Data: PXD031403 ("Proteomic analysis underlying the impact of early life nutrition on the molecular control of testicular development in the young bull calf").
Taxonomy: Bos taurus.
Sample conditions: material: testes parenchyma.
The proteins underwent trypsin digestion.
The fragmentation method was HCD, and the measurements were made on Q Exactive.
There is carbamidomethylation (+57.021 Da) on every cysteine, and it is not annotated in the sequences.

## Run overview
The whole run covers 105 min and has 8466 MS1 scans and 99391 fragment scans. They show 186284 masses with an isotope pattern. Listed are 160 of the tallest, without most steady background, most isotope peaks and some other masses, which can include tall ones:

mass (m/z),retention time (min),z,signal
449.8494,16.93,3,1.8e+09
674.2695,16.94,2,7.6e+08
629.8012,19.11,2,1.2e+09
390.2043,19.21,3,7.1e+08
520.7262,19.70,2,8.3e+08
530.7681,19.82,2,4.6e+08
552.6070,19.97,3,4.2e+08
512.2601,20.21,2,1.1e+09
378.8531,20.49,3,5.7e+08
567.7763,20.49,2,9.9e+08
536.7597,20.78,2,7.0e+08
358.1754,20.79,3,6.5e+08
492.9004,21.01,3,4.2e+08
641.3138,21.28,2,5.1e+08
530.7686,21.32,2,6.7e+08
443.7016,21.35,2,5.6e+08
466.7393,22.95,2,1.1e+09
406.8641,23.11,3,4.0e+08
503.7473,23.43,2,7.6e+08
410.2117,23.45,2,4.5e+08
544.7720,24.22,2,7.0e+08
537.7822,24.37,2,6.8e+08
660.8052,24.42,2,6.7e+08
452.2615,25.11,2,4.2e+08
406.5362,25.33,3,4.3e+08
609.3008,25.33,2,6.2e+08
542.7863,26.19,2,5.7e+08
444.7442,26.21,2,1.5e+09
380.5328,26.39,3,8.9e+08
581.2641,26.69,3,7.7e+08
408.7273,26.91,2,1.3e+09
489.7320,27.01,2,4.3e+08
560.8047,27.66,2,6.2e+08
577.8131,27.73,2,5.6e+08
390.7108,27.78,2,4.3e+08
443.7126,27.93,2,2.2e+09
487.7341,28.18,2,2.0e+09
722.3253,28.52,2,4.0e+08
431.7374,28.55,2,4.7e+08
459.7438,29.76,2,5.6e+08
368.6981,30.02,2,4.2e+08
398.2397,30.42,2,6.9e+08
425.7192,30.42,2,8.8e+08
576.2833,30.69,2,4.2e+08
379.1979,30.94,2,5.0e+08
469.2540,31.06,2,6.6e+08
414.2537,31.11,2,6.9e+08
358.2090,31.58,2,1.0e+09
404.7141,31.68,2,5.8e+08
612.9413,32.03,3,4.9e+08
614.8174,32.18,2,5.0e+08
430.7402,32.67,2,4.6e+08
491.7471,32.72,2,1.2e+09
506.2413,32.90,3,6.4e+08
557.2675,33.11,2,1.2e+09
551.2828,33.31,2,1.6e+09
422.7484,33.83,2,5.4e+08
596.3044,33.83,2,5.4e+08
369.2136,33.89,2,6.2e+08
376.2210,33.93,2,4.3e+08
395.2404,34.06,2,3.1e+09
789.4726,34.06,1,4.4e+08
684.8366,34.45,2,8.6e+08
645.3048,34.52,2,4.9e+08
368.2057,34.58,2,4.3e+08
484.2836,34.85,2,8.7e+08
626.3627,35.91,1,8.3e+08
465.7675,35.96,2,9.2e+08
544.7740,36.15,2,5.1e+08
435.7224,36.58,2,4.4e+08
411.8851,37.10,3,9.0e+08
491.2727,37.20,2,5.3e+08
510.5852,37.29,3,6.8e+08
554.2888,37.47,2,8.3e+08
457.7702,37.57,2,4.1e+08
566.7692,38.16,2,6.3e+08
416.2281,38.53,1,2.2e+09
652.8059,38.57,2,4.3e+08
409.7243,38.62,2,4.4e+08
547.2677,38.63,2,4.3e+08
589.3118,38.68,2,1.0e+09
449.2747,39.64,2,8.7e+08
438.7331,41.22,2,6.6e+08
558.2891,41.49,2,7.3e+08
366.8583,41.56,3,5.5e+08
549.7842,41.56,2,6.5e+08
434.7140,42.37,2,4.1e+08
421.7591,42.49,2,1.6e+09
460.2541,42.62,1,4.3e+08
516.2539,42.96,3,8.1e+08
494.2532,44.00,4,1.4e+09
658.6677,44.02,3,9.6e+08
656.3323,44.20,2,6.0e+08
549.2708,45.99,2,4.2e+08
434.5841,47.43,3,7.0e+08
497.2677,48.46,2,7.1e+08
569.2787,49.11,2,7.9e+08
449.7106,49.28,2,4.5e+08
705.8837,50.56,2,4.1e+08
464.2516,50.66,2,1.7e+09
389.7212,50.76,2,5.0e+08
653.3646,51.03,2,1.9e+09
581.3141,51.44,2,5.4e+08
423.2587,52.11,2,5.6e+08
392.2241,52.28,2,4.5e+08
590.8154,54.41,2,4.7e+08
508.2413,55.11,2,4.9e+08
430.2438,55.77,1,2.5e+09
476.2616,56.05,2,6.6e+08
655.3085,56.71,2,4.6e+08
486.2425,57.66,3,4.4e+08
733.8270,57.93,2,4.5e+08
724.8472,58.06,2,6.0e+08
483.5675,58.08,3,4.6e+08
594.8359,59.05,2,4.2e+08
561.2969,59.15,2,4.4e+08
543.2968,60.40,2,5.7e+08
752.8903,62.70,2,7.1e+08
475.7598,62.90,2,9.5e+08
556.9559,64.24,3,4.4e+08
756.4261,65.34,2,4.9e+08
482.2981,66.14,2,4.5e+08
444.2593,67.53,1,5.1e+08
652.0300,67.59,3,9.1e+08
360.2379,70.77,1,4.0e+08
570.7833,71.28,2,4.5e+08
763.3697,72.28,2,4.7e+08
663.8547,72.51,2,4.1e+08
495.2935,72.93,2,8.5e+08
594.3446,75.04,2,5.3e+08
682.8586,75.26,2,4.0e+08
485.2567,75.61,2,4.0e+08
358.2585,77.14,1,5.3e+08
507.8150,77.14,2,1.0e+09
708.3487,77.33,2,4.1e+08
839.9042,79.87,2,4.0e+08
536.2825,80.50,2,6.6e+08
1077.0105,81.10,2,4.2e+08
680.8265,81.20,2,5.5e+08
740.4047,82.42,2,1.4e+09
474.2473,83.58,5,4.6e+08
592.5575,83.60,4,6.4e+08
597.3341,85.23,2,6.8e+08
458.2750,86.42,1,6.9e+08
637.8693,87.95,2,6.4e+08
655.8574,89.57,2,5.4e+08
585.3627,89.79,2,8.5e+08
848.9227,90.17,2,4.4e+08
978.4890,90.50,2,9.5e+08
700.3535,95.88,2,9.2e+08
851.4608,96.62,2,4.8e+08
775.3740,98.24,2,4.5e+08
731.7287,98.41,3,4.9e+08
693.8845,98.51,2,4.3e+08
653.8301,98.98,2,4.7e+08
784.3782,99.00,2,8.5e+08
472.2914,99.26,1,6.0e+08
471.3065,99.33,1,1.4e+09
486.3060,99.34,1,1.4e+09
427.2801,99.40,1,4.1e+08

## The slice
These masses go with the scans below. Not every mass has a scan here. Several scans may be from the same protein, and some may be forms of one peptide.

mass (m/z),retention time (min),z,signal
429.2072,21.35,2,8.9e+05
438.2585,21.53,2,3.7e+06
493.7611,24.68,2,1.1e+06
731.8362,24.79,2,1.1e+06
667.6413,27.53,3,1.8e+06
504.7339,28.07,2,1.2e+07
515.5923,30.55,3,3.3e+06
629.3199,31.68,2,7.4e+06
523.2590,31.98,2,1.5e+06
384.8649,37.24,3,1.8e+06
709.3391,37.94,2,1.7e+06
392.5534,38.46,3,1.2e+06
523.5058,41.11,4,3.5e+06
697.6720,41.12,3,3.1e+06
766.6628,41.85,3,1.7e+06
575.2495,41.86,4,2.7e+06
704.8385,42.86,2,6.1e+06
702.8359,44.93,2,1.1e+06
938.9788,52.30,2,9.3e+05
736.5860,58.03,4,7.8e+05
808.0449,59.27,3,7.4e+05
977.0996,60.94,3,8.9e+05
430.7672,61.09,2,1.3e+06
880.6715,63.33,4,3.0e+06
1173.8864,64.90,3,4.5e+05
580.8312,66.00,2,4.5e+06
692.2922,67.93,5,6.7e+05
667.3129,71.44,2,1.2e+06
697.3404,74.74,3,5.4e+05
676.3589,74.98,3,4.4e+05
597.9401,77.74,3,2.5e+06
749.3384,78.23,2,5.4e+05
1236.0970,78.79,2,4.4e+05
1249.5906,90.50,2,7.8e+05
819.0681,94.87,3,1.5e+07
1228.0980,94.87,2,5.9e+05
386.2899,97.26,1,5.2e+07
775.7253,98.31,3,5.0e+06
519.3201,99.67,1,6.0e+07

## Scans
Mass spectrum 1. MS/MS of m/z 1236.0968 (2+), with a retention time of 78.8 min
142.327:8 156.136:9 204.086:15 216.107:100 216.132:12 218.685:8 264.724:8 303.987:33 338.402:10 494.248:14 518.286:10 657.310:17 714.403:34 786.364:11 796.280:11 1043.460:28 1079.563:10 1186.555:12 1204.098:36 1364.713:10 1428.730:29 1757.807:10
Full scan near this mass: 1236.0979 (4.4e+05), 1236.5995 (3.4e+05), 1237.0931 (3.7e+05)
Top candidate: VWAHYEEQPVEELM[Oxidation]PVLEEK, fairly high
Protein: Staphylococcal nuclease domain-containing protein 1 (SND1, Q863B3)
What each peak is: 518.286 y4; 714.403 y6; 1428.730 y12; 1186.555 y19^2+; 494.248 b4; 657.310 b5; 786.364 b6; 1043.460 b8; 1757.807 b14; 1204.098 prec-CH4SO^2+

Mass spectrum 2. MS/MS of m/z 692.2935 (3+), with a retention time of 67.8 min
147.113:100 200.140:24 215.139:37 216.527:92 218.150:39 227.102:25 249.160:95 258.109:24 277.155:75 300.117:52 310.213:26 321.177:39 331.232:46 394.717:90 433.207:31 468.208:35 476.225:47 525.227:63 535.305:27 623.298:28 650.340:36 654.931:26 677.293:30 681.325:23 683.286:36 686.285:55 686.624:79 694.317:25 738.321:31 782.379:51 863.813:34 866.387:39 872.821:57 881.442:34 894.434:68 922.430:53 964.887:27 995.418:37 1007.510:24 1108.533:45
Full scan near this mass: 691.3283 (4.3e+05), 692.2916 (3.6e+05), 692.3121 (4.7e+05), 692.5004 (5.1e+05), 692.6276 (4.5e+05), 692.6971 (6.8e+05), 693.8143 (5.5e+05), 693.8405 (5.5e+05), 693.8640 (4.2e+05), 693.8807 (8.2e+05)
Top candidate: unidentified

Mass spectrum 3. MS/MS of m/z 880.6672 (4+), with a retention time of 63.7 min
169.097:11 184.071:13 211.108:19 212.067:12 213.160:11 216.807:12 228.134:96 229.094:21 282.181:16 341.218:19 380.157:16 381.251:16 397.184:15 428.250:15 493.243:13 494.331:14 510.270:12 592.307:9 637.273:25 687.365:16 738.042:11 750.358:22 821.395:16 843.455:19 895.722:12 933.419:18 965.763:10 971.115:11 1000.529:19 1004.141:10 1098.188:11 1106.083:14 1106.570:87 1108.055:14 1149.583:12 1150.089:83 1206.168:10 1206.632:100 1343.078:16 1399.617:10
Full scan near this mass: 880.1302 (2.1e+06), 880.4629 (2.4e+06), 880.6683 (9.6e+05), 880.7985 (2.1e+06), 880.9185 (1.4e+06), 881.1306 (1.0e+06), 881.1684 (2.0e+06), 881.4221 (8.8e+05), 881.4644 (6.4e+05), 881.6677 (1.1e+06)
Top candidate: NNPAIVIIGNN[Deamidated]GQIHYDHQNDGANQALSSCQR, low / NNPAIVIIGNNGQIHYDHQN[Deamidated]DGANQALSSCQR, very low / NNPAIVIIGN[Deamidated]NGQIHYDHQNDGANQALSSCQR, very low / NNPAIVIIGNNGQIHYDHQNDGAN[Deamidated]QALSSCQR, very low
Same sequence; the site is what is uncertain.
Protein: Lectin, mannose binding 1 (LMAN1, F1ME46), if the peptide is right
What each peak is under the best match: 637.273 y5; 750.358 y6; 821.395 y7; 1343.078 y24^2+; 895.722 y24^3+; 1399.617 y25^2+; 933.419 y25^3+; 971.115 y26^3+; 1004.141 y27^3+; 229.094 b2; 397.184 b4; 510.270 b5; 212.067 b2-NH3; 380.157 b4-NH3; 493.243 b5-NH3; 592.307 b6-NH3; 282.181 internal PAI; 381.251 internal PAIV; 494.331 internal PAIVI

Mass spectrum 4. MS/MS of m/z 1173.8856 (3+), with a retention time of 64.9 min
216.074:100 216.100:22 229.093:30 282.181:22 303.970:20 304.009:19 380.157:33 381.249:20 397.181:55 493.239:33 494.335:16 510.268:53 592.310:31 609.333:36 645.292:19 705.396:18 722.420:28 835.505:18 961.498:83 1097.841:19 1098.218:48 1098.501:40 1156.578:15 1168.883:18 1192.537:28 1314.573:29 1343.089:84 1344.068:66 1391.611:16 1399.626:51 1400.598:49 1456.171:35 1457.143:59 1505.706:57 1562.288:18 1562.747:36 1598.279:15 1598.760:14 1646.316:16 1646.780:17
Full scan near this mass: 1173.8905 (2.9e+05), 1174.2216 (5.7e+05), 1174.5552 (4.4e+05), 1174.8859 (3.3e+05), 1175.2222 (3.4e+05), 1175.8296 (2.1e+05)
Top candidate: NNPAIVIIGNNGQIHYDHQNDGAN[Deamidated]QALSSCQR, very low / NNPAIVIIGNNGQIHYDHQNDGANQ[Deamidated]ALSSCQR, very low / NNPAIVIIGNNGQIHYDHQNDGANQALSSCQ[Deamidated]R, very low
Same sequence; the site is what is uncertain.
Protein: Lectin, mannose binding 1 (LMAN1, F1ME46), if the peptide is right
What each peak is under the best match: 1192.537 y11; 1314.573 y23^2+; 1343.089 y24^2+; 1399.626 y25^2+; 1456.171 y26^2+; 1505.706 y27^2+; 229.093 b2; 397.181 b4; 510.268 b5; 609.333 b6; 722.420 b7; 835.505 b8; 645.292 y12-H2O^2+; 380.157 b4-NH3; 493.239 b5-NH3; 592.310 b6-NH3; 705.396 b7-NH3; 282.181 internal PAI; 381.249 internal PAIV; 494.335 internal PAIVI

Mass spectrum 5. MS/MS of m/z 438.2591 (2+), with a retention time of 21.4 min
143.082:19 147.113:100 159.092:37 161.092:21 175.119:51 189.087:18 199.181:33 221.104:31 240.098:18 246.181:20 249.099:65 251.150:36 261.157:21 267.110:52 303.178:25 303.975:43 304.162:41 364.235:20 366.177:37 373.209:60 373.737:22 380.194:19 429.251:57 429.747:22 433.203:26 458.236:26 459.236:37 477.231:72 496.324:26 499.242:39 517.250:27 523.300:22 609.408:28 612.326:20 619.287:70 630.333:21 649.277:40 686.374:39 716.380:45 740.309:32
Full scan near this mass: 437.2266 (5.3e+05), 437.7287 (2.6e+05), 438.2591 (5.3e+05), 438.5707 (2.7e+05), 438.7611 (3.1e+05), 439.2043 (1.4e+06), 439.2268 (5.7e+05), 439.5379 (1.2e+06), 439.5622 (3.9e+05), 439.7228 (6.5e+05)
Top candidate: EHLHIVK, high
Protein: Lectin, mannose binding 1 (LMAN1, F1ME46)
What each peak is: 147.113 y1; 246.181 y2; 496.324 y4; 609.408 y5; 373.737 y6^2+; 267.110 b2; 380.194 b3; 517.250 b4; 630.333 b5; 249.099 b2-H2O; 499.242 b4-H2O; 612.326 b5-H2O; 429.251 prec-H2O^2+; 429.747 prec-NH3^2+; 364.235 internal LHI

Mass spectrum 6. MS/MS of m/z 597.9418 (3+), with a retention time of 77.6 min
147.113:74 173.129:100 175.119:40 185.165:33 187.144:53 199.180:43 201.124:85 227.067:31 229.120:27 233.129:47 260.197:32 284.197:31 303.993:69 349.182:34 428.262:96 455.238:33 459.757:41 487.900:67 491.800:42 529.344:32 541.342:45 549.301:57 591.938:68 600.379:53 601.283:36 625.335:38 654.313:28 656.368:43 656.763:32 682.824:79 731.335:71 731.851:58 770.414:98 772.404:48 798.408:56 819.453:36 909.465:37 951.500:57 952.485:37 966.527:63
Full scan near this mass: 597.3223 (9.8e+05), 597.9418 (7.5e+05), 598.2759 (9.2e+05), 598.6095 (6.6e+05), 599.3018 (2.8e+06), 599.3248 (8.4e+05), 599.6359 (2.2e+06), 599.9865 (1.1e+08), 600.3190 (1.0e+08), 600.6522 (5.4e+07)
Top candidate: QDSPYYEHFYMALK, high
Protein: Protein O-glucosyltransferase 3 (POGLUT3, A0ABI0NR43)
What each peak is: 147.113 y1; 260.197 y2; 625.335 y5; 772.404 y6; 909.465 y7; 455.238 y7^2+; 601.283 y9^2+; 682.824 y10^2+; 731.335 y11^2+; 487.900 y11^3+; 227.067 b2-NH3; 656.763 b10-H2O^2+; 591.938 prec-H2O^3+

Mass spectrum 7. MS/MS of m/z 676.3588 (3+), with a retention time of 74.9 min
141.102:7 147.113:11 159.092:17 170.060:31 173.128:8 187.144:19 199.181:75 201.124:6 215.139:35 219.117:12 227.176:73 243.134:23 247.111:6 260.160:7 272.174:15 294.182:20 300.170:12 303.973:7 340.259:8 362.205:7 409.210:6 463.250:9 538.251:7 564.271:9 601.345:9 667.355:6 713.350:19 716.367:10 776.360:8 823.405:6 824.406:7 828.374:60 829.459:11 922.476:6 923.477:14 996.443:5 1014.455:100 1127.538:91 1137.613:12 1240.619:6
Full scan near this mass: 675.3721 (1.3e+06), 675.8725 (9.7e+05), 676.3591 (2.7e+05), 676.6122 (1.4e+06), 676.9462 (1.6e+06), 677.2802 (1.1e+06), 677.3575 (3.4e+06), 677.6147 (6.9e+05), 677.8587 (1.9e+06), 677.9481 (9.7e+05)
Top candidate: M[Oxidation]VPVPQTTAGTVLDGVNVGR, low
Protein: Supervillin (SVIL, O46385), if the peptide is right
What each peak is: 601.345 y6; 716.367 y7; 829.459 y8; 247.111 b2; 923.477 b9-H2O; 219.117 a2
Apparently also in the isolation window: LIIWDSYTTNK, charge 2, m/z 677.36; its peaks: 147.113 y1; 227.176 b2; 340.259 b3; 362.205 y3; 463.250 y4; 713.350 y6; 828.374 y7; 1014.455 y8; 1127.538 y9; 1240.619 y10

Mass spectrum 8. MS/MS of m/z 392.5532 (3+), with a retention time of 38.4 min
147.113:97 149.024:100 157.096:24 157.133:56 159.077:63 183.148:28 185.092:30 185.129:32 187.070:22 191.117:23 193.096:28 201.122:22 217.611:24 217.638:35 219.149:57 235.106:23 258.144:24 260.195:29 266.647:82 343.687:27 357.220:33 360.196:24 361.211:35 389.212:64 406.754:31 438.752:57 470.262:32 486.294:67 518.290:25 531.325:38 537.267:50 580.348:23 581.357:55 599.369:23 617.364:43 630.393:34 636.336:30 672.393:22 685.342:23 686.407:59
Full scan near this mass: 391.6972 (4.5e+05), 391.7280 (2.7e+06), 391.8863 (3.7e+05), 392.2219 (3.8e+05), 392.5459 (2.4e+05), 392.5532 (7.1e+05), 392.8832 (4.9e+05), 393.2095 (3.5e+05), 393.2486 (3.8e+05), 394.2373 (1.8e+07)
Top candidate: EGLVM[Oxidation]VEVRK, high
Protein: Staphylococcal nuclease domain-containing protein 1 (SND1, Q863B3)
What each peak is: 147.113 y1; 531.325 y4; 630.393 y5; 438.752 y7^2+; 187.070 b2; 406.754 y7-CH4SO^2+; 159.077 a2; 360.196 internal LVM[Oxidation]

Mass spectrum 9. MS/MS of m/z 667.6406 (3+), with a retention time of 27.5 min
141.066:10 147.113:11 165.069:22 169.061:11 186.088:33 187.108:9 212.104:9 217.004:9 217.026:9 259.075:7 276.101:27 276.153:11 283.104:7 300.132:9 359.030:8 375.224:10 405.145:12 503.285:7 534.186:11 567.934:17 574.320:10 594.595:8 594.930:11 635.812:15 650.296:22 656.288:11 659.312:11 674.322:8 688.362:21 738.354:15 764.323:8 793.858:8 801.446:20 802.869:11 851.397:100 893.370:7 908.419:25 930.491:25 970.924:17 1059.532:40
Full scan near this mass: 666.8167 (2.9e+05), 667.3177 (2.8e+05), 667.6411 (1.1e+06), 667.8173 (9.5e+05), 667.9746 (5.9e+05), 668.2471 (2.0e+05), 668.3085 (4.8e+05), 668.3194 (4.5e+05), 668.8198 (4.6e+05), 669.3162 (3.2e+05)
Top candidate: ANNPEQNRLAECEEQAK, high
Protein: Staphylococcal nuclease domain-containing protein 1 (SND1, Q863B3)
What each peak is: 147.113 y1; 764.323 y6; 893.370 y7; 674.322 y11^2+; 738.354 y12^2+; 802.869 y13^2+; 851.397 y14^2+; 567.934 y14^3+; 908.419 y15^2+; 186.088 b2; 300.132 b3; 793.858 y13-H2O^2+; 169.061 b2-NH3; 283.104 b3-NH3

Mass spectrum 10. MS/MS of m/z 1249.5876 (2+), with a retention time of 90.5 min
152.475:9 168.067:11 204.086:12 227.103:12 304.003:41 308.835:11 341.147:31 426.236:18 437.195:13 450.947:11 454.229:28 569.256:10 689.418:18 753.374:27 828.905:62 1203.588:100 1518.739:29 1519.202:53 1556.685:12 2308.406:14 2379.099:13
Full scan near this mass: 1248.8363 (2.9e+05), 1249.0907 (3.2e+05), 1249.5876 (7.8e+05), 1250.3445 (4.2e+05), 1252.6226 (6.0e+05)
Top candidate: unidentified

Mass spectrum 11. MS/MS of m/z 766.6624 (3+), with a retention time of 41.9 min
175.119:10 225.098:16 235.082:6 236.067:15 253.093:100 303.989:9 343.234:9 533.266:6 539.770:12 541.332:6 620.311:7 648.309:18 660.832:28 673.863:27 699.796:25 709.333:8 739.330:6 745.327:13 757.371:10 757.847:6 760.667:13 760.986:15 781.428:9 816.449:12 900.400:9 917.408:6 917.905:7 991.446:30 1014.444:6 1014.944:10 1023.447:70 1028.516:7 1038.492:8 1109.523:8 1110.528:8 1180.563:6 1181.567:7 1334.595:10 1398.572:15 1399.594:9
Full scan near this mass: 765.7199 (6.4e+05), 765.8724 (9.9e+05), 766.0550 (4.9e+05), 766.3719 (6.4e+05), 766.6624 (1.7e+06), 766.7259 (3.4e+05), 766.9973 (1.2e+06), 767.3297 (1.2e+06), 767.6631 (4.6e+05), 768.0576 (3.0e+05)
Top candidate: DHPDLQGHPTDEM[Oxidation]FESVGDR, fairly high
Protein: Lectin, mannose binding 1 (LMAN1, F1ME46)
What each peak is: 175.119 y1; 533.266 y5; 1398.572 y12; 699.796 y12^2+; 917.408 y16^2+; 1023.447 y18^2+; 253.093 b2; 900.400 b8; 991.446 y18-CH4SO^2+; 1014.444 y18-H2O^2+; 235.082 b2-H2O; 745.327 b7-H2O; 225.098 a2; 760.986 prec-NH3^3+; 648.309 internal PDLQGH; 917.905 y16^2+ isotope; 1014.944 y18-H2O^2+ isotope

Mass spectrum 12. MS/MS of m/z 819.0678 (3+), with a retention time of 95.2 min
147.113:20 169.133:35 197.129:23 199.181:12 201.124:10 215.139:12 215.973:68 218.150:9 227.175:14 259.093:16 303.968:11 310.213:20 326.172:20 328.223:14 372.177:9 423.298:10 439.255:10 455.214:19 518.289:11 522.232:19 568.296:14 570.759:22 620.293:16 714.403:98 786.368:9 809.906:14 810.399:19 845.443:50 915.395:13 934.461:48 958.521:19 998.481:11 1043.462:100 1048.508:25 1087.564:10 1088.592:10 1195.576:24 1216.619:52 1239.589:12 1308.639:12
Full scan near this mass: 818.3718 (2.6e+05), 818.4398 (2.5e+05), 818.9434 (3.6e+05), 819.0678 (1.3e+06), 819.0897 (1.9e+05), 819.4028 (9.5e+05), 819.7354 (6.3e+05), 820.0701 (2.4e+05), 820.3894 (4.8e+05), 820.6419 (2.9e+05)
Relative to scan 1, this peptide measures about 16.00 Da lighter. The peaks in common include that scan's b6, b8, y4 and y6.
Top candidate: VWAHYEEQPVEELMPVLEEK, high
Protein: Staphylococcal nuclease domain-containing protein 1 (SND1, Q863B3)
What each peak is: 147.113 y1; 518.289 y4; 714.403 y6; 845.443 y7; 958.521 y8; 1087.564 y9; 1216.619 y10; 786.368 b6; 915.395 b7; 1043.462 b8; 522.232 b8^2+; 570.759 b9^2+; 1239.589 b10; 620.293 b10^2+; 169.133 internal PV-CO; 197.129 internal PV; 259.093 internal EE; 310.213 internal PVL; 326.172 internal PVE; 372.177 internal EEL; 439.255 internal PVLE; 455.214 internal PVEE; 568.296 internal PVEEL

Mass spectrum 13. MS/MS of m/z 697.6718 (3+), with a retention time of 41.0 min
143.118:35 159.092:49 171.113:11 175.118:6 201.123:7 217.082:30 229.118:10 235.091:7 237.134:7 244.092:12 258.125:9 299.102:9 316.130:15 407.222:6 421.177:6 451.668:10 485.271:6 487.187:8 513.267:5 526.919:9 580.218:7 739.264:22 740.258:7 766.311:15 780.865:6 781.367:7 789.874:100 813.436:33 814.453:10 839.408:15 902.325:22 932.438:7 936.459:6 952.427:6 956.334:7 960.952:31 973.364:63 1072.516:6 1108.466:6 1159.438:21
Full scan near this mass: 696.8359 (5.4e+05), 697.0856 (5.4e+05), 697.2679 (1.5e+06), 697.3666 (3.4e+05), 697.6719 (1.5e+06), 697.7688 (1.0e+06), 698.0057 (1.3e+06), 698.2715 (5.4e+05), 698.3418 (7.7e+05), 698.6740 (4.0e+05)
Top candidate: GLGGEVPGSHQGSDPYHQLR, fairly high
Protein: Transmembrane protein 205 (TMEM205, Q32L10)
What each peak is: 175.118 y1; 813.436 y6; 407.222 y6^2+; 1072.516 y9; 789.874 y14^2+; 839.408 y15^2+; 932.438 y17^2+; 960.952 y18^2+; 171.113 b2; 513.267 b6; 780.865 y14-H2O^2+; 781.367 y14-NH3^2+; 143.118 a2; 485.271 a6; 201.123 internal EV-CO; 229.118 internal EV; 244.092 internal GGE

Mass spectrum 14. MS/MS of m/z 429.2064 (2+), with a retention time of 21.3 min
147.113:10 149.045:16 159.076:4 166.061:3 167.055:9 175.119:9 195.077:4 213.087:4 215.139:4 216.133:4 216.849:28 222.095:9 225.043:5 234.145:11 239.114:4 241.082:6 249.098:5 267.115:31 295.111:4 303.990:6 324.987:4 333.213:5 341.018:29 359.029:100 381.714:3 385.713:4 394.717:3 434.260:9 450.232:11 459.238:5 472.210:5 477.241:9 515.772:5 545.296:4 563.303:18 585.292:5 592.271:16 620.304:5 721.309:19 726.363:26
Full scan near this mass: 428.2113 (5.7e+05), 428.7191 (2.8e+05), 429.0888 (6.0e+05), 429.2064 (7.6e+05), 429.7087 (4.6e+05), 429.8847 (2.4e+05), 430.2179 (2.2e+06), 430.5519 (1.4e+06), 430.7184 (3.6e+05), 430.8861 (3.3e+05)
Top candidate: MYETVSK, high
Protein: Protein O-glucosyltransferase 3 (POGLUT3, A0ABI0NR43)
What each peak is: 147.113 y1; 234.145 y2; 333.213 y3; 434.260 y4; 563.303 y5; 726.363 y6; 295.111 b2; 216.133 y2-H2O; 545.296 y5-H2O; 267.115 a2

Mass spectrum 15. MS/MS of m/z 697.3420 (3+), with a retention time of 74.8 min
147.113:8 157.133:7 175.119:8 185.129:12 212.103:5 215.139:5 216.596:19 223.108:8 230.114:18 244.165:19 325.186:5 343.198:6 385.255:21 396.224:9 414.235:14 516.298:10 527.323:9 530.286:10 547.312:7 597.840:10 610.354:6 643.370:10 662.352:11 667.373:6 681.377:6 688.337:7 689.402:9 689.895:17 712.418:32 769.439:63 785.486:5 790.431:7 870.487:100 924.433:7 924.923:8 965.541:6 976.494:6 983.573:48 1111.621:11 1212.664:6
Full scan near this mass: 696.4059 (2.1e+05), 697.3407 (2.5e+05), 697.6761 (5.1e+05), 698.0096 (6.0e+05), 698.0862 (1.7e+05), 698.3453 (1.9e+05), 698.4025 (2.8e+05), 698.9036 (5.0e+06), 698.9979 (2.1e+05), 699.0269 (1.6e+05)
Top candidate: VIGHYAGEDATDAFLAFHR, fairly high
Protein: Acyl-CoA 6-desaturase (FADS2, A4FV48)
What each peak is: 175.119 y1; 530.286 y4; 643.370 y5; 790.431 y6; 976.494 y8; 924.433 b9-H2O

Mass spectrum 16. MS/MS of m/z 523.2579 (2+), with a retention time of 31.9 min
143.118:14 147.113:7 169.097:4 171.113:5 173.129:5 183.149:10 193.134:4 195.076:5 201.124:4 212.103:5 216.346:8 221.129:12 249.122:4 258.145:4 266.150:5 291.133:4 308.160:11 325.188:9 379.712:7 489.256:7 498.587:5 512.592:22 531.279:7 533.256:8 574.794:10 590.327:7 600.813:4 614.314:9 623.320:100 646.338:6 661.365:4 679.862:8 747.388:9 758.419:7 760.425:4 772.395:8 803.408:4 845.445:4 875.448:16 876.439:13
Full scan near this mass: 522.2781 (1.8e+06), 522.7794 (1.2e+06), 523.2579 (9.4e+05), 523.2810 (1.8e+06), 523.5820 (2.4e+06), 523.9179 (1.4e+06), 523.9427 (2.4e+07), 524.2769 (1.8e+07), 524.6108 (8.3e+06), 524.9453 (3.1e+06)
Top candidate: LCNTDGLPR, low / LGNDFHTNK, very low
The fragments do not clearly separate these candidates.
Protein: alpha-mannosidase (MAN2C1, F1MWT0), if the peptide is right
What each peak is under the best match: 772.395 y7
Apparently also in the isolation window: LSSPATLNSR, charge 2, m/z 523.29; its peaks: 201.124 b2; 590.327 y5; 661.365 y6; 758.419 y7; 845.445 y8

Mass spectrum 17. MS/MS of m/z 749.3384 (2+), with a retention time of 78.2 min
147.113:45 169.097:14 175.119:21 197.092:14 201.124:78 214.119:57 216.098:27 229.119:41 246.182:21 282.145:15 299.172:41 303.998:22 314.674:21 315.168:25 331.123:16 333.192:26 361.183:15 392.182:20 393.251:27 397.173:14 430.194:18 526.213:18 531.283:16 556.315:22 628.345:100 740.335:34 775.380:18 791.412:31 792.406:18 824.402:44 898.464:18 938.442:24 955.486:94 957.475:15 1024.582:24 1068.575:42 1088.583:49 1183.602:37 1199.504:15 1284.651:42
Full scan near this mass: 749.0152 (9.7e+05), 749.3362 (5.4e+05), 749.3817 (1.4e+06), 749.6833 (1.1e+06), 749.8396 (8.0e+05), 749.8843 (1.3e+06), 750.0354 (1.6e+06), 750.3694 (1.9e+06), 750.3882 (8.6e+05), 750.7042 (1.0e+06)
Top candidate: QGLDEMYNDVWK, fairly high
Protein: RUN and FYVE domain-containing protein 1 (RUFY1, A0AAA9T405)
What each peak is: 147.113 y1; 333.192 y2; 824.402 y6; 1199.504 y9; 299.172 b3; 282.145 b3-NH3; 397.173 b4-NH3; 526.213 b5-NH3; 740.335 prec-H2O^2+
Apparently also in the isolation window: VNTDLGNDLYFVK, charge 2, m/z 749.38; its peaks: 214.119 b2; 246.182 y2; 315.168 b3; 393.251 y3; 430.194 b4; 556.315 y4; 898.464 y7; 955.486 y8; 1068.575 y9; 1183.602 y10; 1284.651 y11

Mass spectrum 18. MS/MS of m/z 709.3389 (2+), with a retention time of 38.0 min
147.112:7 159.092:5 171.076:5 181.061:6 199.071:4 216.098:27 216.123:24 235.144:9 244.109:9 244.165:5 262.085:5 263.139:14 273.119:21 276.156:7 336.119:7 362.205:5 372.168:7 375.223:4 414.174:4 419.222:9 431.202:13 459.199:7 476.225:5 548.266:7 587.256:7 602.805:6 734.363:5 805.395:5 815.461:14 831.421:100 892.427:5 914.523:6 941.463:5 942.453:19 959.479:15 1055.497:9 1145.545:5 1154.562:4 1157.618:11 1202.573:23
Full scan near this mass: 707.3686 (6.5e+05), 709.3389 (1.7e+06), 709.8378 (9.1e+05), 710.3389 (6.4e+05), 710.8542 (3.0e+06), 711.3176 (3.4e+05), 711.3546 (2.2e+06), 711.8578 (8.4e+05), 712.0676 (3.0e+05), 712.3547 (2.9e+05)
Top candidate: SQGWQPSVEGAGSK, high
Protein: Supervillin (SVIL, O46385)
What each peak is: 147.112 y1; 362.205 y4; 419.222 y5; 548.266 y6; 734.363 y8; 831.421 y9; 959.479 y10; 1145.545 y11; 1202.573 y12; 216.098 b2; 273.119 b3; 459.199 b4; 587.256 b5; 941.463 y10-H2O; 942.453 y10-NH3; 199.071 b2-NH3; 431.202 a4; 244.109 internal GW; 372.168 internal QGW; 159.092 imm. W

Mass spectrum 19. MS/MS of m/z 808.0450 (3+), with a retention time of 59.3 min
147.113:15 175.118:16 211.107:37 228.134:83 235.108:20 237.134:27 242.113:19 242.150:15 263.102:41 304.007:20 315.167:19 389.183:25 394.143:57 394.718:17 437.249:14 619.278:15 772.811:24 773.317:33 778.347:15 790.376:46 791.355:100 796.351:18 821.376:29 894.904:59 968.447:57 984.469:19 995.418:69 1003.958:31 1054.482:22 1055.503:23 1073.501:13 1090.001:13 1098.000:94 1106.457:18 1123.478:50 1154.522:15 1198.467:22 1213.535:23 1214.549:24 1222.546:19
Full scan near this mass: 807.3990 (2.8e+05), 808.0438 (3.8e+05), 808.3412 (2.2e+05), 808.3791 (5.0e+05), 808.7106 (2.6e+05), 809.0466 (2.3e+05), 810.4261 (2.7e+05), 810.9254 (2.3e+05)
Top candidate: VQSTAFFSGGQVSSDKDEDYVR, fairly high
Protein: Ribonuclease H2 subunit B (RNASEH2B, Q3ZBI3)
What each peak is: 175.118 y1; 437.249 y3; 796.351 y6; 1213.535 y10; 821.376 y15^2+; 894.904 y16^2+; 968.447 y17^2+; 1003.958 y18^2+; 1054.482 y19^2+; 1098.000 y20^2+; 228.134 b2; 315.167 b3; 778.347 y6-H2O; 211.107 b2-NH3; 235.108 internal FS; 1214.549 y10 isotope
Apparently also in the isolation window: DFMVQGGDFSEGNGR, charge 2, m/z 808.35; its peaks: 263.102 b2; 394.143 b3; 619.278 y6; 995.418 y10; 1123.478 y11; 1222.546 y12

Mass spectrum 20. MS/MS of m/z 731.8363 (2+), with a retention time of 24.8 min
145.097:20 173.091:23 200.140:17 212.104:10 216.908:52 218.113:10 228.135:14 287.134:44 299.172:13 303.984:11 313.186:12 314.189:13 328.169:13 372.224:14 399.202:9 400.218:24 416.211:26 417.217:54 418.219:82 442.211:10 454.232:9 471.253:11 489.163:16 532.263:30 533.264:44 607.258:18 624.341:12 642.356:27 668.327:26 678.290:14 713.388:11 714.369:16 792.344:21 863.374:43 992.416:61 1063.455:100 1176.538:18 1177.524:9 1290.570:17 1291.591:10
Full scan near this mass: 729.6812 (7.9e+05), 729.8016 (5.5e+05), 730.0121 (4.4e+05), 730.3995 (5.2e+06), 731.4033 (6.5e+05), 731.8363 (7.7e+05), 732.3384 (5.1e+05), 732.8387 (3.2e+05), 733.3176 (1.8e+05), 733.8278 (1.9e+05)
Top candidate: TANLAEANASEEDK, high
Protein: E3 ubiquitin-protein ligase RBBP6 (RBBP6, A0AAA9RXX2)
What each peak is: 607.258 y5; 678.290 y6; 792.344 y7; 863.374 y8; 992.416 y9; 1063.455 y10; 1176.538 y11; 1290.570 y12; 173.091 b2; 287.134 b3; 400.218 b4; 471.253 b5; 454.232 b5-NH3; 145.097 a2; 372.224 a4; 200.140 internal NL-CO; 228.135 internal NL; 299.172 internal ANL

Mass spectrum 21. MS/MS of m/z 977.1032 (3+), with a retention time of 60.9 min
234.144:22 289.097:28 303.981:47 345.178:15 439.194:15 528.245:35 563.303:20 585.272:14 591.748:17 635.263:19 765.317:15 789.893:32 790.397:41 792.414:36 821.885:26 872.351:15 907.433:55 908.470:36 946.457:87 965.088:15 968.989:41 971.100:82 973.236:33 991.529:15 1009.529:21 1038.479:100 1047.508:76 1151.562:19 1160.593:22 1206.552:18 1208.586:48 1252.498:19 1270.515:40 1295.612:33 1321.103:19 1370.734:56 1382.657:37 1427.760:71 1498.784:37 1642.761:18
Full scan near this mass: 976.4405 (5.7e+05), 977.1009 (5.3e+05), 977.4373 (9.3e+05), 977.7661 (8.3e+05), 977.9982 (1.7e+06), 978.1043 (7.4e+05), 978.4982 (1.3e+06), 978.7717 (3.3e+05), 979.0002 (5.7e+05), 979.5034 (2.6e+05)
Top candidate: QCTETSGIHADSPYSSGIMDTQSLESK, fairly high
Protein: Supervillin (SVIL, O46385)
What each peak is: 234.144 y2; 563.303 y5; 792.414 y7; 907.433 y8; 1038.479 y9; 1151.562 y10; 1208.586 y11; 1295.612 y12; 1382.657 y13; 1642.761 y15; 821.885 y15^2+; 1321.103 y25^2+; 289.097 b2; 345.178 y3-H2O; 591.748 b11-H2O^2+; 1270.515 b12-NH3; 635.263 b12-H2O^2+; 765.317 b14-H2O^2+; 971.100 prec-H2O^3+
Apparently also in the isolation window: SPSGGAAGPLLTPSQSLDGSR, charge 2, m/z 977.99; its peaks: 528.245 b7; 946.457 y9; 1009.529 b12; 1047.508 y10; 1160.593 y11; 1370.734 y13; 1498.784 y15

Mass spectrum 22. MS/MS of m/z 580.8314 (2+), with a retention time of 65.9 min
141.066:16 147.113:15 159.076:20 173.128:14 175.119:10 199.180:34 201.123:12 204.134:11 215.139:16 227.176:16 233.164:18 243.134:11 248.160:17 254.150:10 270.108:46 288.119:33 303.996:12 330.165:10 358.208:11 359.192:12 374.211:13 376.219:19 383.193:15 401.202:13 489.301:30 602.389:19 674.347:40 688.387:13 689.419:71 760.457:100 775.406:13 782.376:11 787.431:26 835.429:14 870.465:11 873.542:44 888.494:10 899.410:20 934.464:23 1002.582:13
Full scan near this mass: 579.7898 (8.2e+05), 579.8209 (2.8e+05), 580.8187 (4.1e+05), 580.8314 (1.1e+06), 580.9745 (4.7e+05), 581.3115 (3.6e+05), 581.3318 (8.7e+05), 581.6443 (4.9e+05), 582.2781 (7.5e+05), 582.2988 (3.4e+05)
Top candidate: ASELASLIQTK, high
Protein: Supervillin (SVIL, O46385)
What each peak is: 147.113 y1; 248.160 y2; 376.219 y3; 489.301 y4; 602.389 y5; 689.419 y6; 760.457 y7; 873.542 y8; 1002.582 y9; 159.076 b2; 288.119 b3; 401.202 b4; 358.208 y3-H2O; 359.192 y3-NH3; 141.066 b2-H2O; 270.108 b3-H2O; 383.193 b4-H2O; 173.128 internal SL-CO; 199.180 internal LI-CO; 201.123 internal SL; 215.139 internal EL-CO; 227.176 internal LI; 243.134 internal EL; 330.165 internal SEL

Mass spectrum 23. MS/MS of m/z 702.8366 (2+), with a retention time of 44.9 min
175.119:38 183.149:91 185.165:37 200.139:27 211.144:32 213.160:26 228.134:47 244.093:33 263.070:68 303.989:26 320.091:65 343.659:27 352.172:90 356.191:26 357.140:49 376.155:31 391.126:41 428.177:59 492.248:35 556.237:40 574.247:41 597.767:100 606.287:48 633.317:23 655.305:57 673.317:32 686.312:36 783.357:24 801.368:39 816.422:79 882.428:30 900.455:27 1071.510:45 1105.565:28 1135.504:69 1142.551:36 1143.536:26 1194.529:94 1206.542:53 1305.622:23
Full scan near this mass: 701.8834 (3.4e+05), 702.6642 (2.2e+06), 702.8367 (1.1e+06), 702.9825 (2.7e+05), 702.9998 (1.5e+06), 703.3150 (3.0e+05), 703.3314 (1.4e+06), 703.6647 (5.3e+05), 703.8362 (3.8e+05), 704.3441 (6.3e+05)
Top candidate: PLPDDSFGATEQK, very low
Protein: Supervillin (SVIL, O46385), if the peptide is right
What each peak is: 633.317 y6; 1194.529 y11; 597.767 y11^2+; 211.144 b2; 183.149 a2

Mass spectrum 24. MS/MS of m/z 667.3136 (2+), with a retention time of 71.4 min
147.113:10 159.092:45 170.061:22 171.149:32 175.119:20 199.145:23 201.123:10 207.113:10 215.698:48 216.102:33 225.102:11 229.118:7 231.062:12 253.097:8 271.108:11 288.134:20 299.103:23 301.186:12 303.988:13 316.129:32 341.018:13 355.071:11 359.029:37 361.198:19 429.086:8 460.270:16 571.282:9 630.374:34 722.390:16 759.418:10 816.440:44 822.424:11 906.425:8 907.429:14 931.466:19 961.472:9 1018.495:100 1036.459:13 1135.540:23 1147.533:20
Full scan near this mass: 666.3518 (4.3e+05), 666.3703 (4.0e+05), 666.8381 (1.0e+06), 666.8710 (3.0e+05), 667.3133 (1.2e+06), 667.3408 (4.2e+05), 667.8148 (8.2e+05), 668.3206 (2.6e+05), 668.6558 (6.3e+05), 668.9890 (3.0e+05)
Top candidate: WESDGEGLVWR, high
Protein: alpha-mannosidase (MAN2C1, F1MWT0)
What each peak is: 175.119 y1; 361.198 y2; 460.270 y3; 630.374 y5; 759.418 y6; 816.440 y7; 931.466 y8; 1018.495 y9; 1147.533 y10; 316.129 b2; 288.134 a2; 159.092 imm. W

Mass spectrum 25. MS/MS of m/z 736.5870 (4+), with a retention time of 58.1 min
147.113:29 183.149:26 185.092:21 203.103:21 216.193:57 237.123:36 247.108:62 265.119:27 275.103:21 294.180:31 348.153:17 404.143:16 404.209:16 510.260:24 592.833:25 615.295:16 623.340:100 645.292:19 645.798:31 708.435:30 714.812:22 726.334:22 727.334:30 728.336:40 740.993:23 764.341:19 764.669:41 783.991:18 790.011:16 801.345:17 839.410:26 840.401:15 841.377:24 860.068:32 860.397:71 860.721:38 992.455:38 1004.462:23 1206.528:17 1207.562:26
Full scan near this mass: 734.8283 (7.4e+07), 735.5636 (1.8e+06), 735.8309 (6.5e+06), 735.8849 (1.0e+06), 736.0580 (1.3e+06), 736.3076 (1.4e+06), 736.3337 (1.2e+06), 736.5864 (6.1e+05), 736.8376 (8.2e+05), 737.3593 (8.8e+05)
Top candidate: TTYPIDETM[Oxidation]IHNGPPHSSNFGYSYAK, low
Protein: GDP-L-fucose synthase (GFUS, A0A3Q1M2A1), if the peptide is right
What each peak is: 147.113 y1; 790.011 y21^3+; 860.068 y23^3+; 203.103 b2; 185.092 b2-H2O; 348.153 b3-H2O; 1004.462 b9-CH4SO; 860.397 y23^3+ isotope

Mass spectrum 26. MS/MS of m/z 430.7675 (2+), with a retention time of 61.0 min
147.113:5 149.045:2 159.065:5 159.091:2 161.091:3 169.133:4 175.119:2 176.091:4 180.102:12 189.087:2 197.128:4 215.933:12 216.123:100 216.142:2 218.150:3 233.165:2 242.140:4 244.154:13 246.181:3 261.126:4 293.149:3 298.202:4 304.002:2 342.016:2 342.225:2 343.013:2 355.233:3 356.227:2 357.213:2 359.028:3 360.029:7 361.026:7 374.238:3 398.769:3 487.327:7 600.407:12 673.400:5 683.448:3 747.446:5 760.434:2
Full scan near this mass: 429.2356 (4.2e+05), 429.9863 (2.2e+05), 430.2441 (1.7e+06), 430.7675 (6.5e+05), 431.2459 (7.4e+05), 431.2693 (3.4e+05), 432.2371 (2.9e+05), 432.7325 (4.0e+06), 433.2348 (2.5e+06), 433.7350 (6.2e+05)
Top candidate: LM[Oxidation]LLQVK, fairly high
Protein: Supervillin (SVIL, O46385)
What each peak is: 147.113 y1; 246.181 y2; 374.238 y3; 487.327 y4; 600.407 y5; 747.446 y6; 261.126 b2; 356.227 y3-H2O; 357.213 y3-NH3; 683.448 y6-CH4SO; 197.128 b2-CH4SO; 398.769 prec-CH4SO^2+

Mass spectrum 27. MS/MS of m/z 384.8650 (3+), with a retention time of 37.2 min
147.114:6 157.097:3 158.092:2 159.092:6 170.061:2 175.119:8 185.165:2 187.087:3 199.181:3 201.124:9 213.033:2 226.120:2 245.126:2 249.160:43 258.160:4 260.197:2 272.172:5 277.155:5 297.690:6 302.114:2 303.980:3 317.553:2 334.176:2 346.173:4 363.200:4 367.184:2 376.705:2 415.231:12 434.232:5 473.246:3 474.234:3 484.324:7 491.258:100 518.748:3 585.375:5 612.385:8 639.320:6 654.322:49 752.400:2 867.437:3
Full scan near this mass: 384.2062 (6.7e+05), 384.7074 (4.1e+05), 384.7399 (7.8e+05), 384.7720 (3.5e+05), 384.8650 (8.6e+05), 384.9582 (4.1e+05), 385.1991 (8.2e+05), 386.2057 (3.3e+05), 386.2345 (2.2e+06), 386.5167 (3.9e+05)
Top candidate: VWDISHPGNK, fairly high
Protein: TLE family member 1, transcriptional corepressor (F1MH28)
What each peak is: 147.114 y1; 415.231 y4; 639.320 y6; 752.400 y7; 376.705 y7^2+; 867.437 y8; 518.748 y9-NH3^2+; 258.160 a2; 159.092 imm. W

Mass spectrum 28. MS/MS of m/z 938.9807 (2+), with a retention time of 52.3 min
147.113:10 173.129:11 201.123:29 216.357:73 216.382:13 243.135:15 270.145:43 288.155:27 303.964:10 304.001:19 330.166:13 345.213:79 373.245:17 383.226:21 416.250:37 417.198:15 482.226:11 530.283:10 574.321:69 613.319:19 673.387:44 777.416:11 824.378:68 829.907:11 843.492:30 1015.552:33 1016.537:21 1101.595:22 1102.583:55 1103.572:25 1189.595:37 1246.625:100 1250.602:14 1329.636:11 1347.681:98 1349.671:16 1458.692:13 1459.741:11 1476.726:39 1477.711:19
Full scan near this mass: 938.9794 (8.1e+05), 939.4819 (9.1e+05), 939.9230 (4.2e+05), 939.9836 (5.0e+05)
Top candidate: LSSLETGSSGDGIVGTAPTK, high
Protein: E2F associated phosphoprotein (EAPP, F6Q1C1)
What each peak is: 147.113 y1; 345.213 y3; 416.250 y4; 574.321 y6; 673.387 y7; 843.492 y9; 1015.552 y11; 1102.583 y12; 1189.595 y13; 1246.625 y14; 1347.681 y15; 1476.726 y16; 201.123 b2; 288.155 b3; 530.283 b5; 1458.692 y16-H2O; 829.907 y18-H2O^2+; 270.145 b3-H2O; 383.226 b4-H2O; 613.319 b6-H2O; 173.129 a2; 243.135 internal LE; 330.166 internal SLE; 417.198 internal SSLE

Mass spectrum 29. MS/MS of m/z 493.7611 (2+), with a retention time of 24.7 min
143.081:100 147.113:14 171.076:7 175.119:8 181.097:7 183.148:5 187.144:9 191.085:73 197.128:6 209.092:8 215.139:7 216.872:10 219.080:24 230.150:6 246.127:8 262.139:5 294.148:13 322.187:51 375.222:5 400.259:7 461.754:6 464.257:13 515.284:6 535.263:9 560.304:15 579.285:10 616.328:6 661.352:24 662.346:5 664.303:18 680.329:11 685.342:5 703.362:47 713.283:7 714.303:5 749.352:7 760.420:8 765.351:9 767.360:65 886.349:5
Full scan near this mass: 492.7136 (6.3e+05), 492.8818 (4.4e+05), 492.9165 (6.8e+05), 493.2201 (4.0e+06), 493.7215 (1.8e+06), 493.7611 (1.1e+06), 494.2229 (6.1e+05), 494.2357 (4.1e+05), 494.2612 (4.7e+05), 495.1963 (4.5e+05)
Top candidate: EPVTGQIDK, fairly high
Protein: E3 ubiquitin-protein ligase RBBP6 (RBBP6, A0AAA9RXX2)
What each peak is: 147.113 y1; 262.139 y2; 375.222 y3; 560.304 y5; 661.352 y6; 760.420 y7; 209.092 b2-H2O

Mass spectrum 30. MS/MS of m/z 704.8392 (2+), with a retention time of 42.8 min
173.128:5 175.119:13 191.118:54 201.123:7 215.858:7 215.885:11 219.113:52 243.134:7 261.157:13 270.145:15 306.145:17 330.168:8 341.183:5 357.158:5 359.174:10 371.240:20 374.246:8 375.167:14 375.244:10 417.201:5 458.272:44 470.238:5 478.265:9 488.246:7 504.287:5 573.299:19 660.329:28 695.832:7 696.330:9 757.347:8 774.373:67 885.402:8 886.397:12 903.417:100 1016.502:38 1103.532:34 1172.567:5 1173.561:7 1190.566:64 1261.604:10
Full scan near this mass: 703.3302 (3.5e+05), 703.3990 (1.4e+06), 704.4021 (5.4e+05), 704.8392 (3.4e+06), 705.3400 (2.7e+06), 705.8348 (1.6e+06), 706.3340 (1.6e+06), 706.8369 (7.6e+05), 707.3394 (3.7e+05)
Top candidate: FASSLENSDSPVR, high
Protein: Supervillin (SVIL, O46385)
What each peak is: 175.119 y1; 371.240 y3; 458.272 y4; 573.299 y5; 660.329 y6; 774.373 y7; 903.417 y8; 1016.502 y9; 1103.532 y10; 1190.566 y11; 1261.604 y12; 219.113 b2; 306.145 b3; 757.347 y7-NH3; 885.402 y8-H2O; 886.397 y8-NH3; 375.167 b4-H2O; 488.246 b5-H2O; 191.118 a2; 695.832 prec-H2O^2+; 696.330 prec-NH3^2+; 173.128 internal SL-CO; 201.123 internal SL; 243.134 internal LE; 330.168 internal SLE; 417.201 internal SSLE

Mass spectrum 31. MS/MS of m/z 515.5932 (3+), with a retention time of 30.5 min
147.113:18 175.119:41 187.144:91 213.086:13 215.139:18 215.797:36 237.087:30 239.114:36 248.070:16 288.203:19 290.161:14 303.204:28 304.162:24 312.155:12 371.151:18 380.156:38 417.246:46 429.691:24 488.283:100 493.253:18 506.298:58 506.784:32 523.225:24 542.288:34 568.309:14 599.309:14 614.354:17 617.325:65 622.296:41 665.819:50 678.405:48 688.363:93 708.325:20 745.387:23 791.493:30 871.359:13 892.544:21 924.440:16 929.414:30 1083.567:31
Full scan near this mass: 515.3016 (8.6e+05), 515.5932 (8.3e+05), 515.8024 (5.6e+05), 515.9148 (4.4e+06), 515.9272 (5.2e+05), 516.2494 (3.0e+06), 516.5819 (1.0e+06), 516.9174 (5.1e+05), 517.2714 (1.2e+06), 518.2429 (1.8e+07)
Top candidate: TLSCPDKEPQIEK, fairly high
Protein: Protein O-glucosyltransferase 3 (POGLUT3, A0ABI0NR43)
What each peak is: 147.113 y1; 614.354 y5; 1083.567 y9; 542.288 y9^2+; 665.819 y11^2+; 215.139 b2; 187.144 a2

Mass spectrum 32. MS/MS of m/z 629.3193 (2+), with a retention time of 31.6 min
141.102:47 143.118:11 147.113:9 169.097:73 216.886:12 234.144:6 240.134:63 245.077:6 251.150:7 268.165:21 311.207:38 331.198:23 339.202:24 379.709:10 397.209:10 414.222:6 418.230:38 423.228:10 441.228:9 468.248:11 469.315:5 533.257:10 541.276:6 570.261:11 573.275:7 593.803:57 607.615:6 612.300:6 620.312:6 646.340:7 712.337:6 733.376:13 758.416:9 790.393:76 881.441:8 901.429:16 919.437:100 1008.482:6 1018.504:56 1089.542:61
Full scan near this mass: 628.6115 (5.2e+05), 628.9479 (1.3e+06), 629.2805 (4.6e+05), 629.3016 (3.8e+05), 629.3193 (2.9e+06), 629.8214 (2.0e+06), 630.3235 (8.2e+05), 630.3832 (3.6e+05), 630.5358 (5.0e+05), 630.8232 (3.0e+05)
Top candidate: APAVEGSLDSPSK, high
Protein: Supervillin (SVIL, O46385)
What each peak is: 147.113 y1; 234.144 y2; 331.198 y3; 418.230 y4; 533.257 y5; 646.340 y6; 733.376 y7; 790.393 y8; 919.437 y9; 1018.504 y10; 1089.542 y11; 593.803 y12^2+; 169.097 b2; 240.134 b3; 339.202 b4; 468.248 b5; 612.300 b7; 901.429 y9-H2O; 141.102 a2; 311.207 a4; 620.312 prec-H2O^2+; 268.165 internal PAV; 397.209 internal PAVE

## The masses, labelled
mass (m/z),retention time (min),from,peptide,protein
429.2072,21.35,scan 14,MYETVSK,POGLUT3
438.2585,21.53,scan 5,EHLHIVK,LMAN1
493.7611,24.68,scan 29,EPVTGQIDK,RBBP6
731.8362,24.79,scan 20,TANLAEANASEEDK,RBBP6
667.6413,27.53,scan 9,ANNPEQNRLAECEEQAK,SND1
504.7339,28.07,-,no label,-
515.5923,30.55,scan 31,TLSCPDKEPQIEK,POGLUT3
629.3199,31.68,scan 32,APAVEGSLDSPSK,SVIL
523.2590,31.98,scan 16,LCNTDGLPR (uncertain),"MAN2C1, if the peptide is right"
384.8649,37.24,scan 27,VWDISHPGNK,"TLE family member 1, transcriptional corepressor (F1MH28)"
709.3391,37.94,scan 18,SQGWQPSVEGAGSK,SVIL
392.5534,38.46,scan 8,EGLVM[Oxidation]VEVRK,SND1
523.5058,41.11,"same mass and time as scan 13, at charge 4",GLGGEVPGSHQGSDPYHQLR,TMEM205
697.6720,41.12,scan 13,GLGGEVPGSHQGSDPYHQLR,TMEM205
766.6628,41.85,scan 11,DHPDLQGHPTDEM[Oxidation]FESVGDR,LMAN1
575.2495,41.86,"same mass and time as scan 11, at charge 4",DHPDLQGHPTDEM[Oxidation]FESVGDR,LMAN1
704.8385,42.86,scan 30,FASSLENSDSPVR,SVIL
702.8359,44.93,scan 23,PLPDDSFGATEQK (only a guess),"SVIL, if the peptide is right"
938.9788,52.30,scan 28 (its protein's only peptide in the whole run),LSSLETGSSGDGIVGTAPTK,EAPP (rests on one peptide)
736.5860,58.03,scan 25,TTYPIDETM[Oxidation]IHNGPPHSSNFGYSYAK (uncertain),"GFUS, if the peptide is right"
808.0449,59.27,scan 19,VQSTAFFSGGQVSSDKDEDYVR,RNASEH2B
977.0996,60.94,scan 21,QCTETSGIHADSPYSSGIMDTQSLESK,SVIL
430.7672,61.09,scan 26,LM[Oxidation]LLQVK,SVIL
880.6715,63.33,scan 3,NNPAIVIIGNN[Deamidated]GQIHYDHQNDGANQALSSCQR (only a guess),"LMAN1, if the peptide is right"
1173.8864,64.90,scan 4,NNPAIVIIGNNGQIHYDHQNDGAN[Deamidated]QALSSCQR (only a guess),"LMAN1, if the peptide is right"
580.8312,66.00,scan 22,ASELASLIQTK,SVIL
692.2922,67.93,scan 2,no label,-
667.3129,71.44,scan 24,WESDGEGLVWR,MAN2C1
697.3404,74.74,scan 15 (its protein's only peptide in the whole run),VIGHYAGEDATDAFLAFHR,FADS2 (rests on one peptide)
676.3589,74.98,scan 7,M[Oxidation]VPVPQTTAGTVLDGVNVGR (uncertain),"SVIL, if the peptide is right"
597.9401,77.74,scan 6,QDSPYYEHFYMALK,POGLUT3
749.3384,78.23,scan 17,QGLDEMYNDVWK,RUFY1
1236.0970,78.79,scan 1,VWAHYEEQPVEELM[Oxidation]PVLEEK,SND1
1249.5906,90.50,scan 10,no label,-
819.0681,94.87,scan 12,VWAHYEEQPVEELMPVLEEK,SND1
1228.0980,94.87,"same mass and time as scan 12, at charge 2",VWAHYEEQPVEELMPVLEEK,SND1
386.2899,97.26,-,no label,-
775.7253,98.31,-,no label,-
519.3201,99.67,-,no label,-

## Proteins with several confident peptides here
- Scans 1, 8, 9 and 12: 3 peptides of Staphylococcal nuclease domain-containing protein 1 (SND1, Q863B3). These scans cover residues 141-157, 657-676 and 858-867 of its 910 residues.
- Scans 5 and 11: 2 peptides of Lectin, mannose binding 1 (LMAN1, F1ME46). These scans cover residues 368-387 and 499-505 of its 568 residues. Scans 3 and 4 may belong here too.
- Scans 6, 14 and 31: 3 peptides of Protein O-glucosyltransferase 3 (POGLUT3, A0ABI0NR43). These scans cover residues 166-172, 214-226 and 456-469 of its 568 residues.
- Scans 18, 21, 22, 26, 30 and 32: 6 peptides of Supervillin (SVIL, O46385). These scans cover residues 75-101, 890-902, 907-920, 1090-1102, 1423-1429 and 1476-1486 of its 2194 residues. Scans 7 and 23 may belong here too.
- Scans 20 and 29: 2 peptides of E3 ubiquitin-protein ligase RBBP6 (RBBP6, A0AAA9RXX2). These scans cover residues 117-130 and 1606-1614 of its 1797 residues.